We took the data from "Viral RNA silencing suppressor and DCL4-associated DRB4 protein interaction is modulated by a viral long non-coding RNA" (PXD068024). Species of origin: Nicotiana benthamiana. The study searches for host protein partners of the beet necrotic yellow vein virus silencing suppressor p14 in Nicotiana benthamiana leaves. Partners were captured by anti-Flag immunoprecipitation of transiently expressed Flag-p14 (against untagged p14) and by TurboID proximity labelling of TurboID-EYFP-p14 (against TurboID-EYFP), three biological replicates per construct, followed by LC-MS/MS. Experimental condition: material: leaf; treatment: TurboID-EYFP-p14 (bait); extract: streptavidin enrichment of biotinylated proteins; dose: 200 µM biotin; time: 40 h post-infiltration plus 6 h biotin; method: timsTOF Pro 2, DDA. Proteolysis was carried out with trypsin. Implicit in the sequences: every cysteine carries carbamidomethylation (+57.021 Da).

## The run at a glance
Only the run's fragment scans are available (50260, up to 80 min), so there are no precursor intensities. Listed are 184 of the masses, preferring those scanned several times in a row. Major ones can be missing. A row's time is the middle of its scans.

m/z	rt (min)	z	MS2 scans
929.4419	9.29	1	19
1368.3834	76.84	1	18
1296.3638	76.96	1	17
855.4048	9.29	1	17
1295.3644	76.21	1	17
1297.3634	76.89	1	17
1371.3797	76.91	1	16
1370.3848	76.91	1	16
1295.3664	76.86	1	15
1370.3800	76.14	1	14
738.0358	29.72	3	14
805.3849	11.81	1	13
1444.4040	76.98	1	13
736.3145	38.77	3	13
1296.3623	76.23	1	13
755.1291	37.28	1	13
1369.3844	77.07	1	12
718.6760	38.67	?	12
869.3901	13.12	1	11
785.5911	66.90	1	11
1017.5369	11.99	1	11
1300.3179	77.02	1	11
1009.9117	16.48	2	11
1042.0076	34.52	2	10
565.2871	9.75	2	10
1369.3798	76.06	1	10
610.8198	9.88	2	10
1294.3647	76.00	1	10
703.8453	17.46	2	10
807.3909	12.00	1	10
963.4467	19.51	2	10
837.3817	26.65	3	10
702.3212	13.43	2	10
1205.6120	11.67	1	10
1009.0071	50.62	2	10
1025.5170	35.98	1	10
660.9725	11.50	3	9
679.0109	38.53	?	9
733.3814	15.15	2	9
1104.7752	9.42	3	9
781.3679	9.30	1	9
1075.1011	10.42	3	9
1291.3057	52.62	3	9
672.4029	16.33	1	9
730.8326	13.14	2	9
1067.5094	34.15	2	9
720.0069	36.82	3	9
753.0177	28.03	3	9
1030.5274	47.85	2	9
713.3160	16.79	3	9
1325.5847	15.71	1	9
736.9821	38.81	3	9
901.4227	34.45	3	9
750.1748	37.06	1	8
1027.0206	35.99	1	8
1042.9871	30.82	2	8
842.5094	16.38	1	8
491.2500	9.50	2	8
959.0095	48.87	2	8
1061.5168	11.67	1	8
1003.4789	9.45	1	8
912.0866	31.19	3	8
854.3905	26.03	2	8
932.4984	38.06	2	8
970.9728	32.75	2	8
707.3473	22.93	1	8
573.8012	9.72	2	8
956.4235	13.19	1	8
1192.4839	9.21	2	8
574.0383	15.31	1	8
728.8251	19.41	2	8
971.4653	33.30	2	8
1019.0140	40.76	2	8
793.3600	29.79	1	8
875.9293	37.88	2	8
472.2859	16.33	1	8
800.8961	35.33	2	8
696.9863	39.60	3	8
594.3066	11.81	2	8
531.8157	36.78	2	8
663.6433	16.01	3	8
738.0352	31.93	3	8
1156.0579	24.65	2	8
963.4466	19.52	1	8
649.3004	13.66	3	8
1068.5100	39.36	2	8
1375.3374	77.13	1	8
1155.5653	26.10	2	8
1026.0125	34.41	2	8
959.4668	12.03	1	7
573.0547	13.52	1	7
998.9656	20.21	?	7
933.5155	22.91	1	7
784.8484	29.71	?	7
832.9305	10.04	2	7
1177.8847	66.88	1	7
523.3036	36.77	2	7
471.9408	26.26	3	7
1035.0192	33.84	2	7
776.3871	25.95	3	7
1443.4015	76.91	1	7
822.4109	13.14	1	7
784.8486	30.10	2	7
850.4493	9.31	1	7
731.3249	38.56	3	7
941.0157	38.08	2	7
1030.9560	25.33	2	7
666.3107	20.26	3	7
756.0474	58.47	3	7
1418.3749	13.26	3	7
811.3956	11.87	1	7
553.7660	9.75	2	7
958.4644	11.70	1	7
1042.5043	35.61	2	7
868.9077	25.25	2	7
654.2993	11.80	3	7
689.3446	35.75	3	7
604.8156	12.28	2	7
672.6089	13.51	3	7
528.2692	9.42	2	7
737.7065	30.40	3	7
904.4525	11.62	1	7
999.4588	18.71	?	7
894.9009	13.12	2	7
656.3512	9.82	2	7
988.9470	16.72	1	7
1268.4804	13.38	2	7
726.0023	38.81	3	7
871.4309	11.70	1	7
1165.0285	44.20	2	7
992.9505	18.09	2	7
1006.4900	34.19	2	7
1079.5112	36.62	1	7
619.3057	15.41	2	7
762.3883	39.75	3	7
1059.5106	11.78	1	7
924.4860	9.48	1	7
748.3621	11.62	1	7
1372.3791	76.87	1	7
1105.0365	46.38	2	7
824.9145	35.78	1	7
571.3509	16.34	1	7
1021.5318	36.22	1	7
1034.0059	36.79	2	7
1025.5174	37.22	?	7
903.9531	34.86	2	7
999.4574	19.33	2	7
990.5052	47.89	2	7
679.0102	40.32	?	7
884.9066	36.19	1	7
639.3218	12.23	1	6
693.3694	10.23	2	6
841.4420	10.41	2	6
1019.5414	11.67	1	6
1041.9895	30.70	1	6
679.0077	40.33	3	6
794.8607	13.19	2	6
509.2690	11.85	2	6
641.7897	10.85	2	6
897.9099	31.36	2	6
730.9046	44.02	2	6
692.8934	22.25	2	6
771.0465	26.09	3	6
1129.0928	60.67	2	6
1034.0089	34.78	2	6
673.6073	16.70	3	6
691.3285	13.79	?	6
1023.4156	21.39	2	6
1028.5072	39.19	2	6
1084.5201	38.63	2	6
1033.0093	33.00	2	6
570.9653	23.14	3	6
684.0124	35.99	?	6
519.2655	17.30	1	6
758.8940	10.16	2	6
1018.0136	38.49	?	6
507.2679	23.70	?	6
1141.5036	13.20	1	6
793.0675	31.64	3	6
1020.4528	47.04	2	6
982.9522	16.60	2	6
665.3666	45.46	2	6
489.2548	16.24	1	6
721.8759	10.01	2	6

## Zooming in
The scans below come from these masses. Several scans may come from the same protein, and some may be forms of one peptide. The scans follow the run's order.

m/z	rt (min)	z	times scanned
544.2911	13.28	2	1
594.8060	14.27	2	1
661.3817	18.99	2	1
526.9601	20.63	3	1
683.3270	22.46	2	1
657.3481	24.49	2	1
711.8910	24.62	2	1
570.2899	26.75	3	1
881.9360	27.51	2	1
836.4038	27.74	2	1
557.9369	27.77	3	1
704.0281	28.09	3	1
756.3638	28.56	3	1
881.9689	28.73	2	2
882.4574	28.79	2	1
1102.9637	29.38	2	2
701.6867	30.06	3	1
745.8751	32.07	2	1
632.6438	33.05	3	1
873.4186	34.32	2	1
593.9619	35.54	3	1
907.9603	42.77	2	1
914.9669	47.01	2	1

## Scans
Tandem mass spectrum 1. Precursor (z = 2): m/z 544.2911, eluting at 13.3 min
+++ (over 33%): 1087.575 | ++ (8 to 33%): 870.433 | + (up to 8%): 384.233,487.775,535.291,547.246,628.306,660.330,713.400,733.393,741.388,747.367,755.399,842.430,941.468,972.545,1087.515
Marked peaks: y8 = 972.545, b5 = 628.306, b6 = 741.388, b7 = 870.433, b8 = 941.468, y7-NH3 = 842.430, precursor-H2O^2 = 535.291, precursor = 1087.575, internal-LRN = 384.233
Proposed sequence: DLRNELEAK [0.99]

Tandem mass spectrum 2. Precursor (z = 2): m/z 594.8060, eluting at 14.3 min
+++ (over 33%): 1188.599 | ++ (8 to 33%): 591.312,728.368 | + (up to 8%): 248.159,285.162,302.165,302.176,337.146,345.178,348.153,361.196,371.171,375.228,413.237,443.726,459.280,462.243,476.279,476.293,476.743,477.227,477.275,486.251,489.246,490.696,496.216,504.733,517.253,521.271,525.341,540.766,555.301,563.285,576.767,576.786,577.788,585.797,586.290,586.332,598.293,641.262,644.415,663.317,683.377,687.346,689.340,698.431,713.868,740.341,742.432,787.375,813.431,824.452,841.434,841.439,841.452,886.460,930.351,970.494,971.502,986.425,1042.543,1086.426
Marked peaks: y3 = 375.228, y4 = 476.279, y5 = 591.312, y6 = 728.368, y7 = 841.452, y8 = 970.494, y9^2 = 521.271, b3 = 348.153, b5 = 598.293, y8-H2O^2 = 476.743, precursor-H2O^2 = 585.797, precursor-NH3^2 = 586.290, precursor = 1188.599, y8 isotope = 971.502
Proposed sequence: FAELHDTSLR [0.99]

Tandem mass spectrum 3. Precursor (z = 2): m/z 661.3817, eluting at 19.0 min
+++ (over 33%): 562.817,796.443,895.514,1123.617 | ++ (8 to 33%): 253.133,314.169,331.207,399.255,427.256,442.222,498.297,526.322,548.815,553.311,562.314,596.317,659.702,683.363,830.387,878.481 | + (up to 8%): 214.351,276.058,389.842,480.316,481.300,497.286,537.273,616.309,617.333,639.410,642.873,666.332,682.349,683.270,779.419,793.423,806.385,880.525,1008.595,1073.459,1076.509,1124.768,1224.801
Marked peaks: y3 = 331.207, y5 = 596.317, y6 = 683.363, y7 = 796.443, y8 = 895.514, y9 = 1008.595, y10 = 1123.617, y10^2 = 562.314, b3 = 314.169, b4 = 427.256, b5 = 526.322, b6 = 639.410, y6-NH3 = 666.332, y7-NH3 = 779.419, y8-NH3 = 878.481, y10-H2O^2 = 553.311
Proposed sequence: VVDIVLSHQGVR [0.99]

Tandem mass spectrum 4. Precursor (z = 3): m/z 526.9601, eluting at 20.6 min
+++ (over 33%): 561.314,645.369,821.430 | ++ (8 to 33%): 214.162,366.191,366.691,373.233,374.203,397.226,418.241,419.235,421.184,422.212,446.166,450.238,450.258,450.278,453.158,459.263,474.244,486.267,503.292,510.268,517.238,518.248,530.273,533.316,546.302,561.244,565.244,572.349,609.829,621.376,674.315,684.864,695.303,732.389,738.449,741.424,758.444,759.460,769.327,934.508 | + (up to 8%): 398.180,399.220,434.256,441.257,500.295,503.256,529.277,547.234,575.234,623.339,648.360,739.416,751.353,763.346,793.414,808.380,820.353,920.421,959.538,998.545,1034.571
Marked peaks: y4 = 418.241, y5 = 546.302, y6 = 645.369, y7 = 758.444, b4 = 561.314, b6 = 821.430, b7 = 934.508, b10^2 = 609.829, y5-NH3 = 529.277, y7-NH3 = 741.424, a4 = 533.316
Proposed sequence: RLYQPYLVQGSVR [0.99]

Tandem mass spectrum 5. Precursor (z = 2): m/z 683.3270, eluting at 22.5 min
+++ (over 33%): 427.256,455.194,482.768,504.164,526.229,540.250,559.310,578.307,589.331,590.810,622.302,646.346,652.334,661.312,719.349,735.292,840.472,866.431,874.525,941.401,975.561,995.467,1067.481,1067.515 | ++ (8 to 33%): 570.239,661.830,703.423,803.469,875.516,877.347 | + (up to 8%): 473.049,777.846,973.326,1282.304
Marked peaks: y6 = 559.310, y7 = 719.349, y8 = 866.431, y9 = 995.467
Proposed sequence: AEVAEFCNALGGK [0.90]

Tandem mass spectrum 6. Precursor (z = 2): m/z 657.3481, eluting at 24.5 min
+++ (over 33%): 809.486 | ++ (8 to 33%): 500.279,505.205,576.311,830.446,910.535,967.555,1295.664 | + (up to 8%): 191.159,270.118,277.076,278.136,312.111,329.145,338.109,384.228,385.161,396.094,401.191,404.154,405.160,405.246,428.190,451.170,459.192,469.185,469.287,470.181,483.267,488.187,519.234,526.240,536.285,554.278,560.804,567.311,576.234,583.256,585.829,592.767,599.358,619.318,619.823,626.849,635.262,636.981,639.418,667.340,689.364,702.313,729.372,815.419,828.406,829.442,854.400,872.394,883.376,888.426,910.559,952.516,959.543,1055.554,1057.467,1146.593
Marked peaks: y4 = 500.279, y5 = 599.358, y7 = 809.486, y7^2 = 405.246, y8 = 910.535, y9 = 967.555, b4 = 404.154, b5 = 505.205, y10-H2O^2 = 576.311, y11-H2O^2 = 619.823
Proposed sequence: GSW(+15.99)GTPLVPVER [0.40]

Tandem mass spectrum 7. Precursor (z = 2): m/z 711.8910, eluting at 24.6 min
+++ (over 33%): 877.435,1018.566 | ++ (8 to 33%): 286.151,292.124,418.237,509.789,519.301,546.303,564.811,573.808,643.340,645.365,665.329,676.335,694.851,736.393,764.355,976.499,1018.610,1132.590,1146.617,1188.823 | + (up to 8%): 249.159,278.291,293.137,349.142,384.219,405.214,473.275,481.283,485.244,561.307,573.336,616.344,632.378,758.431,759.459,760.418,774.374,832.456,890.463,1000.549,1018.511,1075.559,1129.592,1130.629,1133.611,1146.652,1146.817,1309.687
Compared with scan 4, the neutral mass is about 156.09 Da lighter. Shared peaks include that scan's y4, y5 and y6. Shifted by that mass: that scan's b4 to 405.214 (b3 here), b6 to 665.329 (b5 here).
Marked peaks: y4 = 418.237, y5 = 546.303, y6 = 645.365, y9 = 1018.566, y9^2 = 509.789, y10 = 1146.617, y10^2 = 573.808, y11 = 1309.687, b3 = 405.214, b5 = 665.329, y9-H2O = 1000.549, y10-NH3 = 1129.592, y10-H2O^2 = 564.811, b4-NH3 = 485.244, b6-H2O = 760.418, b10-NH3 = 1132.590, a2 = 249.159, internal-PYLV = 473.275
Proposed sequence: LYQPYLVQGSVR [0.99]

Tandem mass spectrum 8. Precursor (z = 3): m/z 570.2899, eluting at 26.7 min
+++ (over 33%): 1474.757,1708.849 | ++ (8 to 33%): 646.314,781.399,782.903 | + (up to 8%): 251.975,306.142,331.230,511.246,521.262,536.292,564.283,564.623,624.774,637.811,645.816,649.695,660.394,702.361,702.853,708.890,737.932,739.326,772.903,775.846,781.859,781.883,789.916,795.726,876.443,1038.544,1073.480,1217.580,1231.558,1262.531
Marked peaks: y3 = 331.230, y6 = 660.394, y9 = 1038.544, y11^2 = 645.816, y12^2 = 702.361, y13 = 1474.757, y14^2 = 781.399, y14^3 = 521.262, b3 = 306.142, b14^2 = 781.883, b11-NH3^2 = 624.774, precursor-H2O^3 = 564.283, precursor-NH3^3 = 564.623, precursor = 1708.849, y11^2 isotope = 646.314
Proposed sequence: FSALN(+0.98)HTNYSELALK [0.90]

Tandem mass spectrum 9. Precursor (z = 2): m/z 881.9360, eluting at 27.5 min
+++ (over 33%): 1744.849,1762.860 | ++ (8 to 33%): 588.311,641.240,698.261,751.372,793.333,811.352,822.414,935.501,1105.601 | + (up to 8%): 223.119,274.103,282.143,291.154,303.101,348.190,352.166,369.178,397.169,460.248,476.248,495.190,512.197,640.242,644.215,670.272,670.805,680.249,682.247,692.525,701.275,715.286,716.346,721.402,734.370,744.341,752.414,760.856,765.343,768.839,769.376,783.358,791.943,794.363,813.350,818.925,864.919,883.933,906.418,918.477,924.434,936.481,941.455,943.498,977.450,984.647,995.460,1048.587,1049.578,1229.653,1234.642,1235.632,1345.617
Marked peaks: y4 = 460.248, y5 = 588.311, y6 = 751.372, y7 = 822.414, y8 = 935.501, y9 = 1048.587, y10 = 1105.601, y11 = 1234.642, y14^2 = 769.376, b7 = 715.286, b9 = 941.455, y8-NH3 = 918.477, y14-NH3^2 = 760.856, b4-NH3 = 397.169, b5-NH3 = 512.197, b6-NH3 = 641.240, b7-NH3 = 698.261, b8-NH3 = 811.352, b9-NH3 = 924.434, b10-NH3 = 995.460, precursor = 1762.860, internal-LAY = 348.190, internal-LAYQ = 476.248
Proposed sequence: QPTSDEGLLAYQGLDR [0.99]

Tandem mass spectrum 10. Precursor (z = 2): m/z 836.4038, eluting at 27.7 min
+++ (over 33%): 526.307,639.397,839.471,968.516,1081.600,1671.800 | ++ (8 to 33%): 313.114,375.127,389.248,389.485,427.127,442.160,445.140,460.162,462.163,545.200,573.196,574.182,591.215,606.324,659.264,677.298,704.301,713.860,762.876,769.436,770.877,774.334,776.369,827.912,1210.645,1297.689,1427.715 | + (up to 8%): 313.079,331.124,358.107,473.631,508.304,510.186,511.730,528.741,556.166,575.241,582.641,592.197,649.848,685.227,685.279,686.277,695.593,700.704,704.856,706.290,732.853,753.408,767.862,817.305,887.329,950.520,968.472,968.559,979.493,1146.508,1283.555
Marked peaks: y3 = 389.248, y4 = 526.307, y5 = 639.397, y7 = 839.471, y8 = 968.516, y9 = 1081.600, y10 = 1210.645, y11 = 1297.689, y12^2 = 713.860, y13^2 = 770.877, b3 = 375.127, b4 = 462.163, b5 = 591.215, b6 = 704.301, b10 = 1146.508, b11 = 1283.555, y4-H2O = 508.304, y8-H2O = 950.520, y12-H2O^2 = 704.856, b3-NH3 = 358.107, b4-NH3 = 445.140, b5-H2O = 573.196, b5-NH3 = 574.182, b6-H2O = 686.277, b8-NH3 = 887.329, precursor = 1671.800, internal-NES-H2O = 313.114, internal-NES = 331.124
Proposed sequence: MNESEIEAEIHTLR [0.99]

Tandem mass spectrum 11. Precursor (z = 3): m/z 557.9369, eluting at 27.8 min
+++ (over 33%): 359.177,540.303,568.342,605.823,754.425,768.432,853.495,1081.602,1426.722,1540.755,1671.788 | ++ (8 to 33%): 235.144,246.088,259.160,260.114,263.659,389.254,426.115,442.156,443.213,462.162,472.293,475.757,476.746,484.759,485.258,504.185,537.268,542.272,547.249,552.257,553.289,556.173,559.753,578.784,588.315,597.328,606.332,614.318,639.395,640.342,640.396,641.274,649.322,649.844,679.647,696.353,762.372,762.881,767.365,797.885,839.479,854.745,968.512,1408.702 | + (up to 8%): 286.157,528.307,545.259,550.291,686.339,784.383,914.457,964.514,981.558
The same neutral mass as scan 10, at another charge and at about the same time. Shared peaks include scan 10's b4, y3, y5, y7, y8 and y9.
Marked peaks: y3 = 389.254, y4^2 = 263.659, y5 = 639.395, y6 = 768.432, y7 = 839.479, y8 = 968.512, y8^2 = 484.759, y9 = 1081.602, y10^2 = 605.823, y12 = 1426.722, y13 = 1540.755, b2 = 246.088, b4 = 462.162, y8-H2O^2 = 475.757, y11-H2O^2 = 640.342, y12-H2O = 1408.702, y13-NH3^2 = 762.372, precursor-NH3^3 = 552.257, precursor = 1671.788, internal-EIEA = 443.213
Proposed sequence: MNESEIEAEIHTLR [0.99]

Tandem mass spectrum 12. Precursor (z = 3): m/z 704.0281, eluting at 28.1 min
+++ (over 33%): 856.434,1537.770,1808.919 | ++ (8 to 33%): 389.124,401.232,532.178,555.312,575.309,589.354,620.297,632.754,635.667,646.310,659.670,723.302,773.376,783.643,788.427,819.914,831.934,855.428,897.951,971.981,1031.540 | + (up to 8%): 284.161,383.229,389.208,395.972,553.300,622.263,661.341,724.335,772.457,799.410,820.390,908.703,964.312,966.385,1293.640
Marked peaks: y7 = 788.427, y9 = 1031.540, y11 = 1293.640, y13 = 1537.770, y14^2 = 819.914, y15^2 = 855.428, y16 = 1808.919, b4 = 401.232, b3-H2O = 284.161, b4-H2O = 383.229, b6-H2O = 555.312
Proposed sequence: TSIVATPFDFDKAESTRPK [0.90]

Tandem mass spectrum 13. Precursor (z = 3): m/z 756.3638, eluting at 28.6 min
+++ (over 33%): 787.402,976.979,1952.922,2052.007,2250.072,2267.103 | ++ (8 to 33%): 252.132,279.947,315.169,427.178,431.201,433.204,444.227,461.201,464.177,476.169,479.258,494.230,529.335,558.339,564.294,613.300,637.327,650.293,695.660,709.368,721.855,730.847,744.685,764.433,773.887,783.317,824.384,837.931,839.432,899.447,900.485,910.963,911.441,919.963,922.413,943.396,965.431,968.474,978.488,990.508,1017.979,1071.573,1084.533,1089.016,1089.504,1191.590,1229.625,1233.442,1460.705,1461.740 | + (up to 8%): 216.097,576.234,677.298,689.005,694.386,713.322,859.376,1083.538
Marked peaks: y5 = 709.368, y6 = 824.384, y12 = 1460.705, y12^2 = 730.847, y13^2 = 787.402, y14^2 = 837.931, y16 = 1952.922, y16^2 = 976.979, y17 = 2052.007, y18^2 = 1083.538, b2 = 216.097, b3 = 315.169, b8 = 922.413, y8-NH3 = 965.431, y12-H2O^2 = 721.855, y16-NH3^2 = 968.474, y17-NH3^2 = 1017.979, b5-NH3 = 576.234, precursor = 2267.103, internal-DLLH = 479.258
Proposed sequence: TNVDYTIDLLHASDYRENK [0.99]

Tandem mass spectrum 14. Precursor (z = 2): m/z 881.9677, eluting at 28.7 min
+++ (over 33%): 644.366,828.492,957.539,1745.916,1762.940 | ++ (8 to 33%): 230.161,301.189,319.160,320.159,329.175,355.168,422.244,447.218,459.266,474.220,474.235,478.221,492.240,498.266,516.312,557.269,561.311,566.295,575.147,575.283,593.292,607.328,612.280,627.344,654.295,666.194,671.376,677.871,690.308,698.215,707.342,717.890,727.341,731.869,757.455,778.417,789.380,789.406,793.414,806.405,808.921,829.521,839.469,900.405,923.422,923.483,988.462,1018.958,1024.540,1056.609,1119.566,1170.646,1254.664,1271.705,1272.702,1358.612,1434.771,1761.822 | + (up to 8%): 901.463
Marked peaks: y4 = 516.312, y5 = 644.366, y6 = 757.455, y7 = 828.492, y8 = 957.539, y9 = 1056.609, y10 = 1170.646, y11 = 1271.705, y12 = 1434.771, y12^2 = 717.890, b5 = 492.240, b6 = 593.292, b7 = 707.342, b8 = 806.405, b11 = 1119.566, y5-NH3 = 627.344, y11-NH3 = 1254.664, b5-H2O = 474.235, b6-H2O = 575.283, b7-NH3 = 690.308, b8-NH3 = 789.380, b10-H2O = 988.462, precursor = 1762.940, internal-GVY = 320.159, internal-LQQQ = 498.266, y11 isotope = 1272.702
Proposed sequence: TAGVYTNVEALQQQIK [0.99]

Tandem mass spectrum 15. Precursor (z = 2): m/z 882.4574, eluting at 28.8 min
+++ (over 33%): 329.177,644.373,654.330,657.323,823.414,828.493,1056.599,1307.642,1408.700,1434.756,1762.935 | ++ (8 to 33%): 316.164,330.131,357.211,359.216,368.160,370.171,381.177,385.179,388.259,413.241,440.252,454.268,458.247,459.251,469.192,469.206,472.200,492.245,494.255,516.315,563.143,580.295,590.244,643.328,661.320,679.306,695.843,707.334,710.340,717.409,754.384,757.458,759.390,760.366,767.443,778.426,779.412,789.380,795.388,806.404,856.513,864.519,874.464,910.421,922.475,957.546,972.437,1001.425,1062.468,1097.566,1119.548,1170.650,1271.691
Marked peaks: y3 = 388.259, y4 = 516.315, y5 = 644.373, y6 = 757.458, y7 = 828.493, y8 = 957.546, y9 = 1056.599, y10 = 1170.650, y11 = 1271.691, y12 = 1434.756, b4 = 329.177, b5 = 492.245, b7 = 707.334, b8 = 806.404, b8-NH3 = 789.380, precursor = 1762.935, internal-VEAL = 413.241
Proposed sequence: TAGVYTNVEALQQQIK selected as M+1 [0.90]

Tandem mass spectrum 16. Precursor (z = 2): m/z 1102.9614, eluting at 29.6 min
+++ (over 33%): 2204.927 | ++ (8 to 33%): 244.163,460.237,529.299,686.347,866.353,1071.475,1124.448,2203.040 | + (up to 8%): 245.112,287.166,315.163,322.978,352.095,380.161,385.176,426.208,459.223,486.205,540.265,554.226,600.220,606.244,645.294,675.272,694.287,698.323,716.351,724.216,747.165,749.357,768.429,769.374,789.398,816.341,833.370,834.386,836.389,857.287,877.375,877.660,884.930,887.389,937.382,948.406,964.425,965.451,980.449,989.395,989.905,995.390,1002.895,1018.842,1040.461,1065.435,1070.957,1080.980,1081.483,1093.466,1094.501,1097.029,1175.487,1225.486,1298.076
Marked peaks: y2 = 244.163, y4 = 460.237, y8 = 866.353, y9 = 995.390, y10 = 1124.448, y11 = 1225.486, y17^2 = 989.395, b3 = 315.163, b6 = 686.347, b7 = 833.370, b8 = 980.449, b9 = 1081.483, y16-NH3^2 = 937.382, b5-NH3 = 540.265, b7-CH4SO = 769.374, b7-NH3 = 816.341, a3 = 287.166, precursor-CH4SO^2 = 1070.957, precursor = 2204.927, y17^2 isotope = 989.905
Proposed sequence: NLSELEM(+15.99)FTEEGDSM(+15.99)DTPK [0.99]

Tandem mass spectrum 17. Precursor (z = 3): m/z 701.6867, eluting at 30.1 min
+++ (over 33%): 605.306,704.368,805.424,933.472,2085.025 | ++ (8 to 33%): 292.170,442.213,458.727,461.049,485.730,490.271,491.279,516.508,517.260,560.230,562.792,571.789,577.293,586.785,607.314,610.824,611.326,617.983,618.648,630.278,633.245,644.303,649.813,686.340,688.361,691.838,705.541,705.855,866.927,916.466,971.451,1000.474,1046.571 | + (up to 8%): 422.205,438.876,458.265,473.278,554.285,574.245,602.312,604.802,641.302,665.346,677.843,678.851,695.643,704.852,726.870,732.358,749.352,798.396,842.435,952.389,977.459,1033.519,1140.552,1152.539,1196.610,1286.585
Marked peaks: y4 = 490.271, y5 = 605.306, y6 = 704.368, y7 = 805.424, y8 = 933.472, y9 = 1046.571, y11^2 = 610.824, b2 = 292.170, b7^2 = 442.213, b8^2 = 485.730, b11^2 = 649.813, y8-NH3 = 916.466, y8-NH3^2 = 458.727, y11-NH3^2 = 602.312, b10-H2O = 1152.539, b11-NH3^2 = 641.302, b12-NH3^2 = 691.838, b14-H2O^2 = 798.396, y11^2 isotope = 611.326
Proposed sequence: YKEYEGISSLQTVDFPAR [0.99]

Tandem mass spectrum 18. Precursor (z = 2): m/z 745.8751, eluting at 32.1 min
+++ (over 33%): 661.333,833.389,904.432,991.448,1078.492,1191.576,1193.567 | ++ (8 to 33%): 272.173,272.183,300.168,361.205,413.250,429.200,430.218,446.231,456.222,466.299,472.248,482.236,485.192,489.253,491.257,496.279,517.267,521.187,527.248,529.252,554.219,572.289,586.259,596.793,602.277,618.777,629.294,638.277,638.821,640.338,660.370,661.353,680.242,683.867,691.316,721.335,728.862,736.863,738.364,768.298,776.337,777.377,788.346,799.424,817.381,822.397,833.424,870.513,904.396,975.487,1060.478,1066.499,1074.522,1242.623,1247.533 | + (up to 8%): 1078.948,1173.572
Marked peaks: y2 = 361.205, y4 = 489.253, y6 = 661.333, y8 = 833.389, y9 = 904.432, y10 = 991.448, y11 = 1078.492, y12 = 1191.576, b2 = 300.168, b3 = 413.250, y5-H2O = 572.289, y11-H2O = 1060.478, y12-H2O = 1173.572, b6-H2O = 640.338, a2 = 272.173, precursor-H2O^2 = 736.863
Proposed sequence: LWISSAGDATGAWR [0.99]

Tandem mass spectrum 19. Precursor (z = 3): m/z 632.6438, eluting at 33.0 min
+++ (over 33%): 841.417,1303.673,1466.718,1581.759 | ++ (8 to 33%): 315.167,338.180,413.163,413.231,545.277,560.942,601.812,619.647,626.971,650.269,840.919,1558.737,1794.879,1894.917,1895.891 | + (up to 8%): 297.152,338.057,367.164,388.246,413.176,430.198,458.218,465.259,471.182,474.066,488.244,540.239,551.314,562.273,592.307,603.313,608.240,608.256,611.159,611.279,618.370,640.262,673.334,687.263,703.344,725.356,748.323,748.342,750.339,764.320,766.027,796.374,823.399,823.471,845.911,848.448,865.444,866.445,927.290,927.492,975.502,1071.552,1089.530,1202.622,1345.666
Relative to scan 13, this peptide measures about 371.16 Da lighter. The peaks in common include that scan's b3. Moved by the same mass, divided by the ion's charge: scan 13's y12 to 1089.530 (y9 here), y12^2 to 545.277 (y9^2 here), y13^2 to 601.812 (y10^2 here), y16 to 1581.759 (y13 here).
Marked peaks: y2 = 338.180, y4 = 540.239, y5 = 611.279, y6 = 748.342, y9 = 1089.530, y9^2 = 545.277, y10 = 1202.622, y10^2 = 601.812, y11 = 1303.673, y12 = 1466.718, y13 = 1581.759, y14^2 = 840.919, y15 = 1794.879, b3 = 315.167, b4 = 430.198, b14 = 1558.737, y12-NH3^2 = 725.356, b3-H2O = 297.152, b4-NH3 = 413.163, precursor-NH3^3 = 626.971, y14^2 isotope = 841.417
Proposed sequence: TNVDYTIDLLHASDYR [0.99]

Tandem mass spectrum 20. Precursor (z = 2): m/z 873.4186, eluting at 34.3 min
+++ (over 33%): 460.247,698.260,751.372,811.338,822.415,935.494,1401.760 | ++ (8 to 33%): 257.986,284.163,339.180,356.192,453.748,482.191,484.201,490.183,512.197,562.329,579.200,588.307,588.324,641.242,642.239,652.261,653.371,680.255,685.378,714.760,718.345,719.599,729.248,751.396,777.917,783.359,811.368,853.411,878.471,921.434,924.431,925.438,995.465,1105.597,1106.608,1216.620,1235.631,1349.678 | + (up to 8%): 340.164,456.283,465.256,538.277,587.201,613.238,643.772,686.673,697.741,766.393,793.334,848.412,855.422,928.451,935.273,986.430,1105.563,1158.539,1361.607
Relative to scan 9, the neutral mass is about 17.03 Da lighter. Shared peaks include scan 9's y4, y5, y6, y7, y8 and y10. Moved by the same mass: scan 9's b7 to 698.260, b9 to 924.431.
Marked peaks: y4 = 460.247, y5 = 588.307, y6 = 751.372, y7 = 822.415, y8 = 935.494, y10 = 1105.597, y12 = 1349.678, b5 = 512.197, b6 = 641.242, b7 = 698.260, b8 = 811.338, b9 = 924.431, b10 = 995.465, b11 = 1158.539, y11-H2O = 1216.620, b7-H2O = 680.255, b8-H2O = 793.334, a5 = 484.201, y10 isotope = 1106.608
Proposed sequence: (-17.03)-QPTSDEGLLAYQGLDR [0.99]

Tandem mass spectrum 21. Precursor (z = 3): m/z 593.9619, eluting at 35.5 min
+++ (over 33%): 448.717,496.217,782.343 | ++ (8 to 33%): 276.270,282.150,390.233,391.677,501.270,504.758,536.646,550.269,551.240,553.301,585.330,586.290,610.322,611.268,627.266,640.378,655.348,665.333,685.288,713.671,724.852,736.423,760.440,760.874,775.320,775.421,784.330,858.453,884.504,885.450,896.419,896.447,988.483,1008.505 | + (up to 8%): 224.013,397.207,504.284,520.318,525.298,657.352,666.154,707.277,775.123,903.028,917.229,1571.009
Marked peaks: y5 = 685.288, y6 = 782.343, y6^2 = 391.677, y8 = 1008.505, y8^2 = 504.758, y9^2 = 586.290, b4 = 496.217, b7 = 885.450, internal-YIYL = 553.301
Proposed sequence: GFQYIYLIPEDHER [0.90]

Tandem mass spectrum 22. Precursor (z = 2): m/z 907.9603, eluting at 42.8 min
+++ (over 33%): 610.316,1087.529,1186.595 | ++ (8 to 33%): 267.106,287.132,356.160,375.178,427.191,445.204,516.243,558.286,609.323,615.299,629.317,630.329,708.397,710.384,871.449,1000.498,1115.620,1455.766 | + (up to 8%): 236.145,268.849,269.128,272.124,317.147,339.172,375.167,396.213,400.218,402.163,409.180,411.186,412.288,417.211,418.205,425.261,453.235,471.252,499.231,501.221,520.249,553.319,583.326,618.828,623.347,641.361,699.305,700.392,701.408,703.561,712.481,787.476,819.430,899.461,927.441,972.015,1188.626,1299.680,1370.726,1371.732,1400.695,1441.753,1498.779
Marked peaks: y5 = 609.323, y6 = 708.397, y7 = 871.449, y8 = 1000.498, y9 = 1087.529, y10 = 1186.595, y11 = 1299.680, y12 = 1370.726, y13 = 1441.753, y14 = 1498.779, b4 = 317.147, b6 = 445.204, b7 = 516.243, b8 = 629.317, b5-H2O = 356.160, b6-H2O = 427.191, b9-H2O = 710.384, a6 = 417.211, precursor-NH3^2 = 899.461, internal-ASGA = 287.132, y12 isotope = 1371.732
Proposed sequence: ASASGAALVSEYVGYLEK [0.99]

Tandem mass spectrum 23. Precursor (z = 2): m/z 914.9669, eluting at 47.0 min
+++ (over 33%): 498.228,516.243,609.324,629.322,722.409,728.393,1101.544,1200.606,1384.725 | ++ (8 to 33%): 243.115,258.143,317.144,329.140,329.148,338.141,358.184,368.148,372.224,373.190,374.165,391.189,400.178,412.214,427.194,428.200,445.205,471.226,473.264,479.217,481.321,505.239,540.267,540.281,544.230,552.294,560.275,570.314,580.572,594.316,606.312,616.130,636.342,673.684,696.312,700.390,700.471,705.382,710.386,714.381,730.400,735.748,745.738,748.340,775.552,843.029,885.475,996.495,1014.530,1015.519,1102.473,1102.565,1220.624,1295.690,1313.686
Marked peaks: y4 = 552.294, y5 = 609.324, y6 = 722.409, y7 = 885.475, y8 = 1014.530, y9 = 1101.544, y10 = 1200.606, y11 = 1313.686, y12 = 1384.725, b4 = 317.144, b5 = 374.165, b6 = 445.205, b7 = 516.243, b8 = 629.322, b9 = 728.393, b13 = 1220.624, y2-H2O = 258.143, y6-NH3 = 705.382, y8-H2O = 996.495, y11-H2O = 1295.690, b6-H2O = 427.194, b7-H2O = 498.228, b9-H2O = 710.386
Proposed sequence: ASASGAALVSEYIGYLEK [0.99]

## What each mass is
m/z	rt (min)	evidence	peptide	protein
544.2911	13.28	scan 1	DLRNELEAK	Acetyl-CoA carboxylase 1-like isoform X1 (A0A1U7Y923)
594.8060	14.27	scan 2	FAELHDTSLR	a variant or close relative of Acetyl-CoA carboxylase 1-like isoform X1 (A0A1U7Y923)
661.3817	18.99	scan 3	VVDIVLSHQGVR	Acetyl-CoA carboxylase 1-like isoform X1 (A0A1U7Y923)
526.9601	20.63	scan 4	RLYQPYLVQGSVR	a variant or close relative of Acetyl-CoA carboxylase 1-like isoform X1 (A0A1U7Y923)
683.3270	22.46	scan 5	AEVAEFCNALGGK	a variant or close relative of Acetyl-CoA carboxylase 1-like isoform X1 (A0A1U7Y923)
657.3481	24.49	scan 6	GSW(+15.99)GTPLVPVER (only a guess)	a variant or close relative of Acetyl-CoA carboxylase 1-like isoform X1 (A0A1U7Y923), if the peptide is right
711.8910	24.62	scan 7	LYQPYLVQGSVR	a variant or close relative of Acetyl-CoA carboxylase 1-like isoform X1 (A0A1U7Y923)
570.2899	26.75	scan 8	FSALN(+0.98)HTNYSELALK	Acetyl-CoA carboxylase 1-like isoform X1 (A0A1U7Y923)
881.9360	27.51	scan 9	QPTSDEGLLAYQGLDR	a variant or close relative of Acetyl-CoA carboxylase 1-like isoform X1 (A0A1U7Y923)
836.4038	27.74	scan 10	MNESEIEAEIHTLR	Acetyl-CoA carboxylase 1-like isoform X1 (A0A1U7Y923)
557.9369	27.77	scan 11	MNESEIEAEIHTLR	Acetyl-CoA carboxylase 1-like isoform X1 (A0A1U7Y923)
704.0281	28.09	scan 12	TSIVATPFDFDKAESTRPK	a variant or close relative of Acetyl-CoA carboxylase 1-like isoform X1 (A0A1U7Y923)
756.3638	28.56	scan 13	TNVDYTIDLLHASDYRENK	Acetyl-CoA carboxylase 1-like isoform X1 (A0A1U7Y923)
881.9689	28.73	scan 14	TAGVYTNVEALQQQIK	a variant or close relative of Acetyl-CoA carboxylase 1-like isoform X1 (A0A1U7Y923)
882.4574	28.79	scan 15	TAGVYTNVEALQQQIK selected as M+1	a variant or close relative of Acetyl-CoA carboxylase 1-like isoform X1 (A0A1U7Y923)
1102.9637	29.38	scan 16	NLSELEM(+15.99)FTEEGDSM(+15.99)DTPK	a variant or close relative of Acetyl-CoA carboxylase 1-like isoform X1 (A0A1U7Y923)
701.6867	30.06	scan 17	YKEYEGISSLQTVDFPAR	a variant or close relative of Acetyl-CoA carboxylase 1-like isoform X1 (A0A1U7Y923)
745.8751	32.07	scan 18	LWISSAGDATGAWR	a variant or close relative of Acetyl-CoA carboxylase 1-like isoform X1 (A0A1U7Y923)
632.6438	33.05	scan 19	TNVDYTIDLLHASDYR	Acetyl-CoA carboxylase 1-like isoform X1 (A0A1U7Y923)
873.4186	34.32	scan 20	(-17.03)-QPTSDEGLLAYQGLDR	a variant or close relative of Acetyl-CoA carboxylase 1-like isoform X1 (A0A1U7Y923)
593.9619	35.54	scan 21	GFQYIYLIPEDHER	a variant or close relative of Acetyl-CoA carboxylase 1-like isoform X1 (A0A1U7Y923)
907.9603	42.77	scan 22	ASASGAALVSEYVGYLEK	Acetyl-CoA carboxylase 1-like isoform X1 (A0A1U7Y923)
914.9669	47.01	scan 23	ASASGAALVSEYIGYLEK	a variant or close relative of Acetyl-CoA carboxylase 1-like isoform X1 (A0A1U7Y923)

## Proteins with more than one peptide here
- Scans 1, 2, 3, 4, 5, 7, 8, 9, 10, 11, 12, 13, 14, 15, 16, 17, 18, 19, 20, 21, 22 and 23: 19 peptides of Acetyl-CoA carboxylase 1-like isoform X1 (LOC104245666, A0A1U7Y923, Nicotiana sylvestris) or of its close relatives. Scan 6 may belong here too.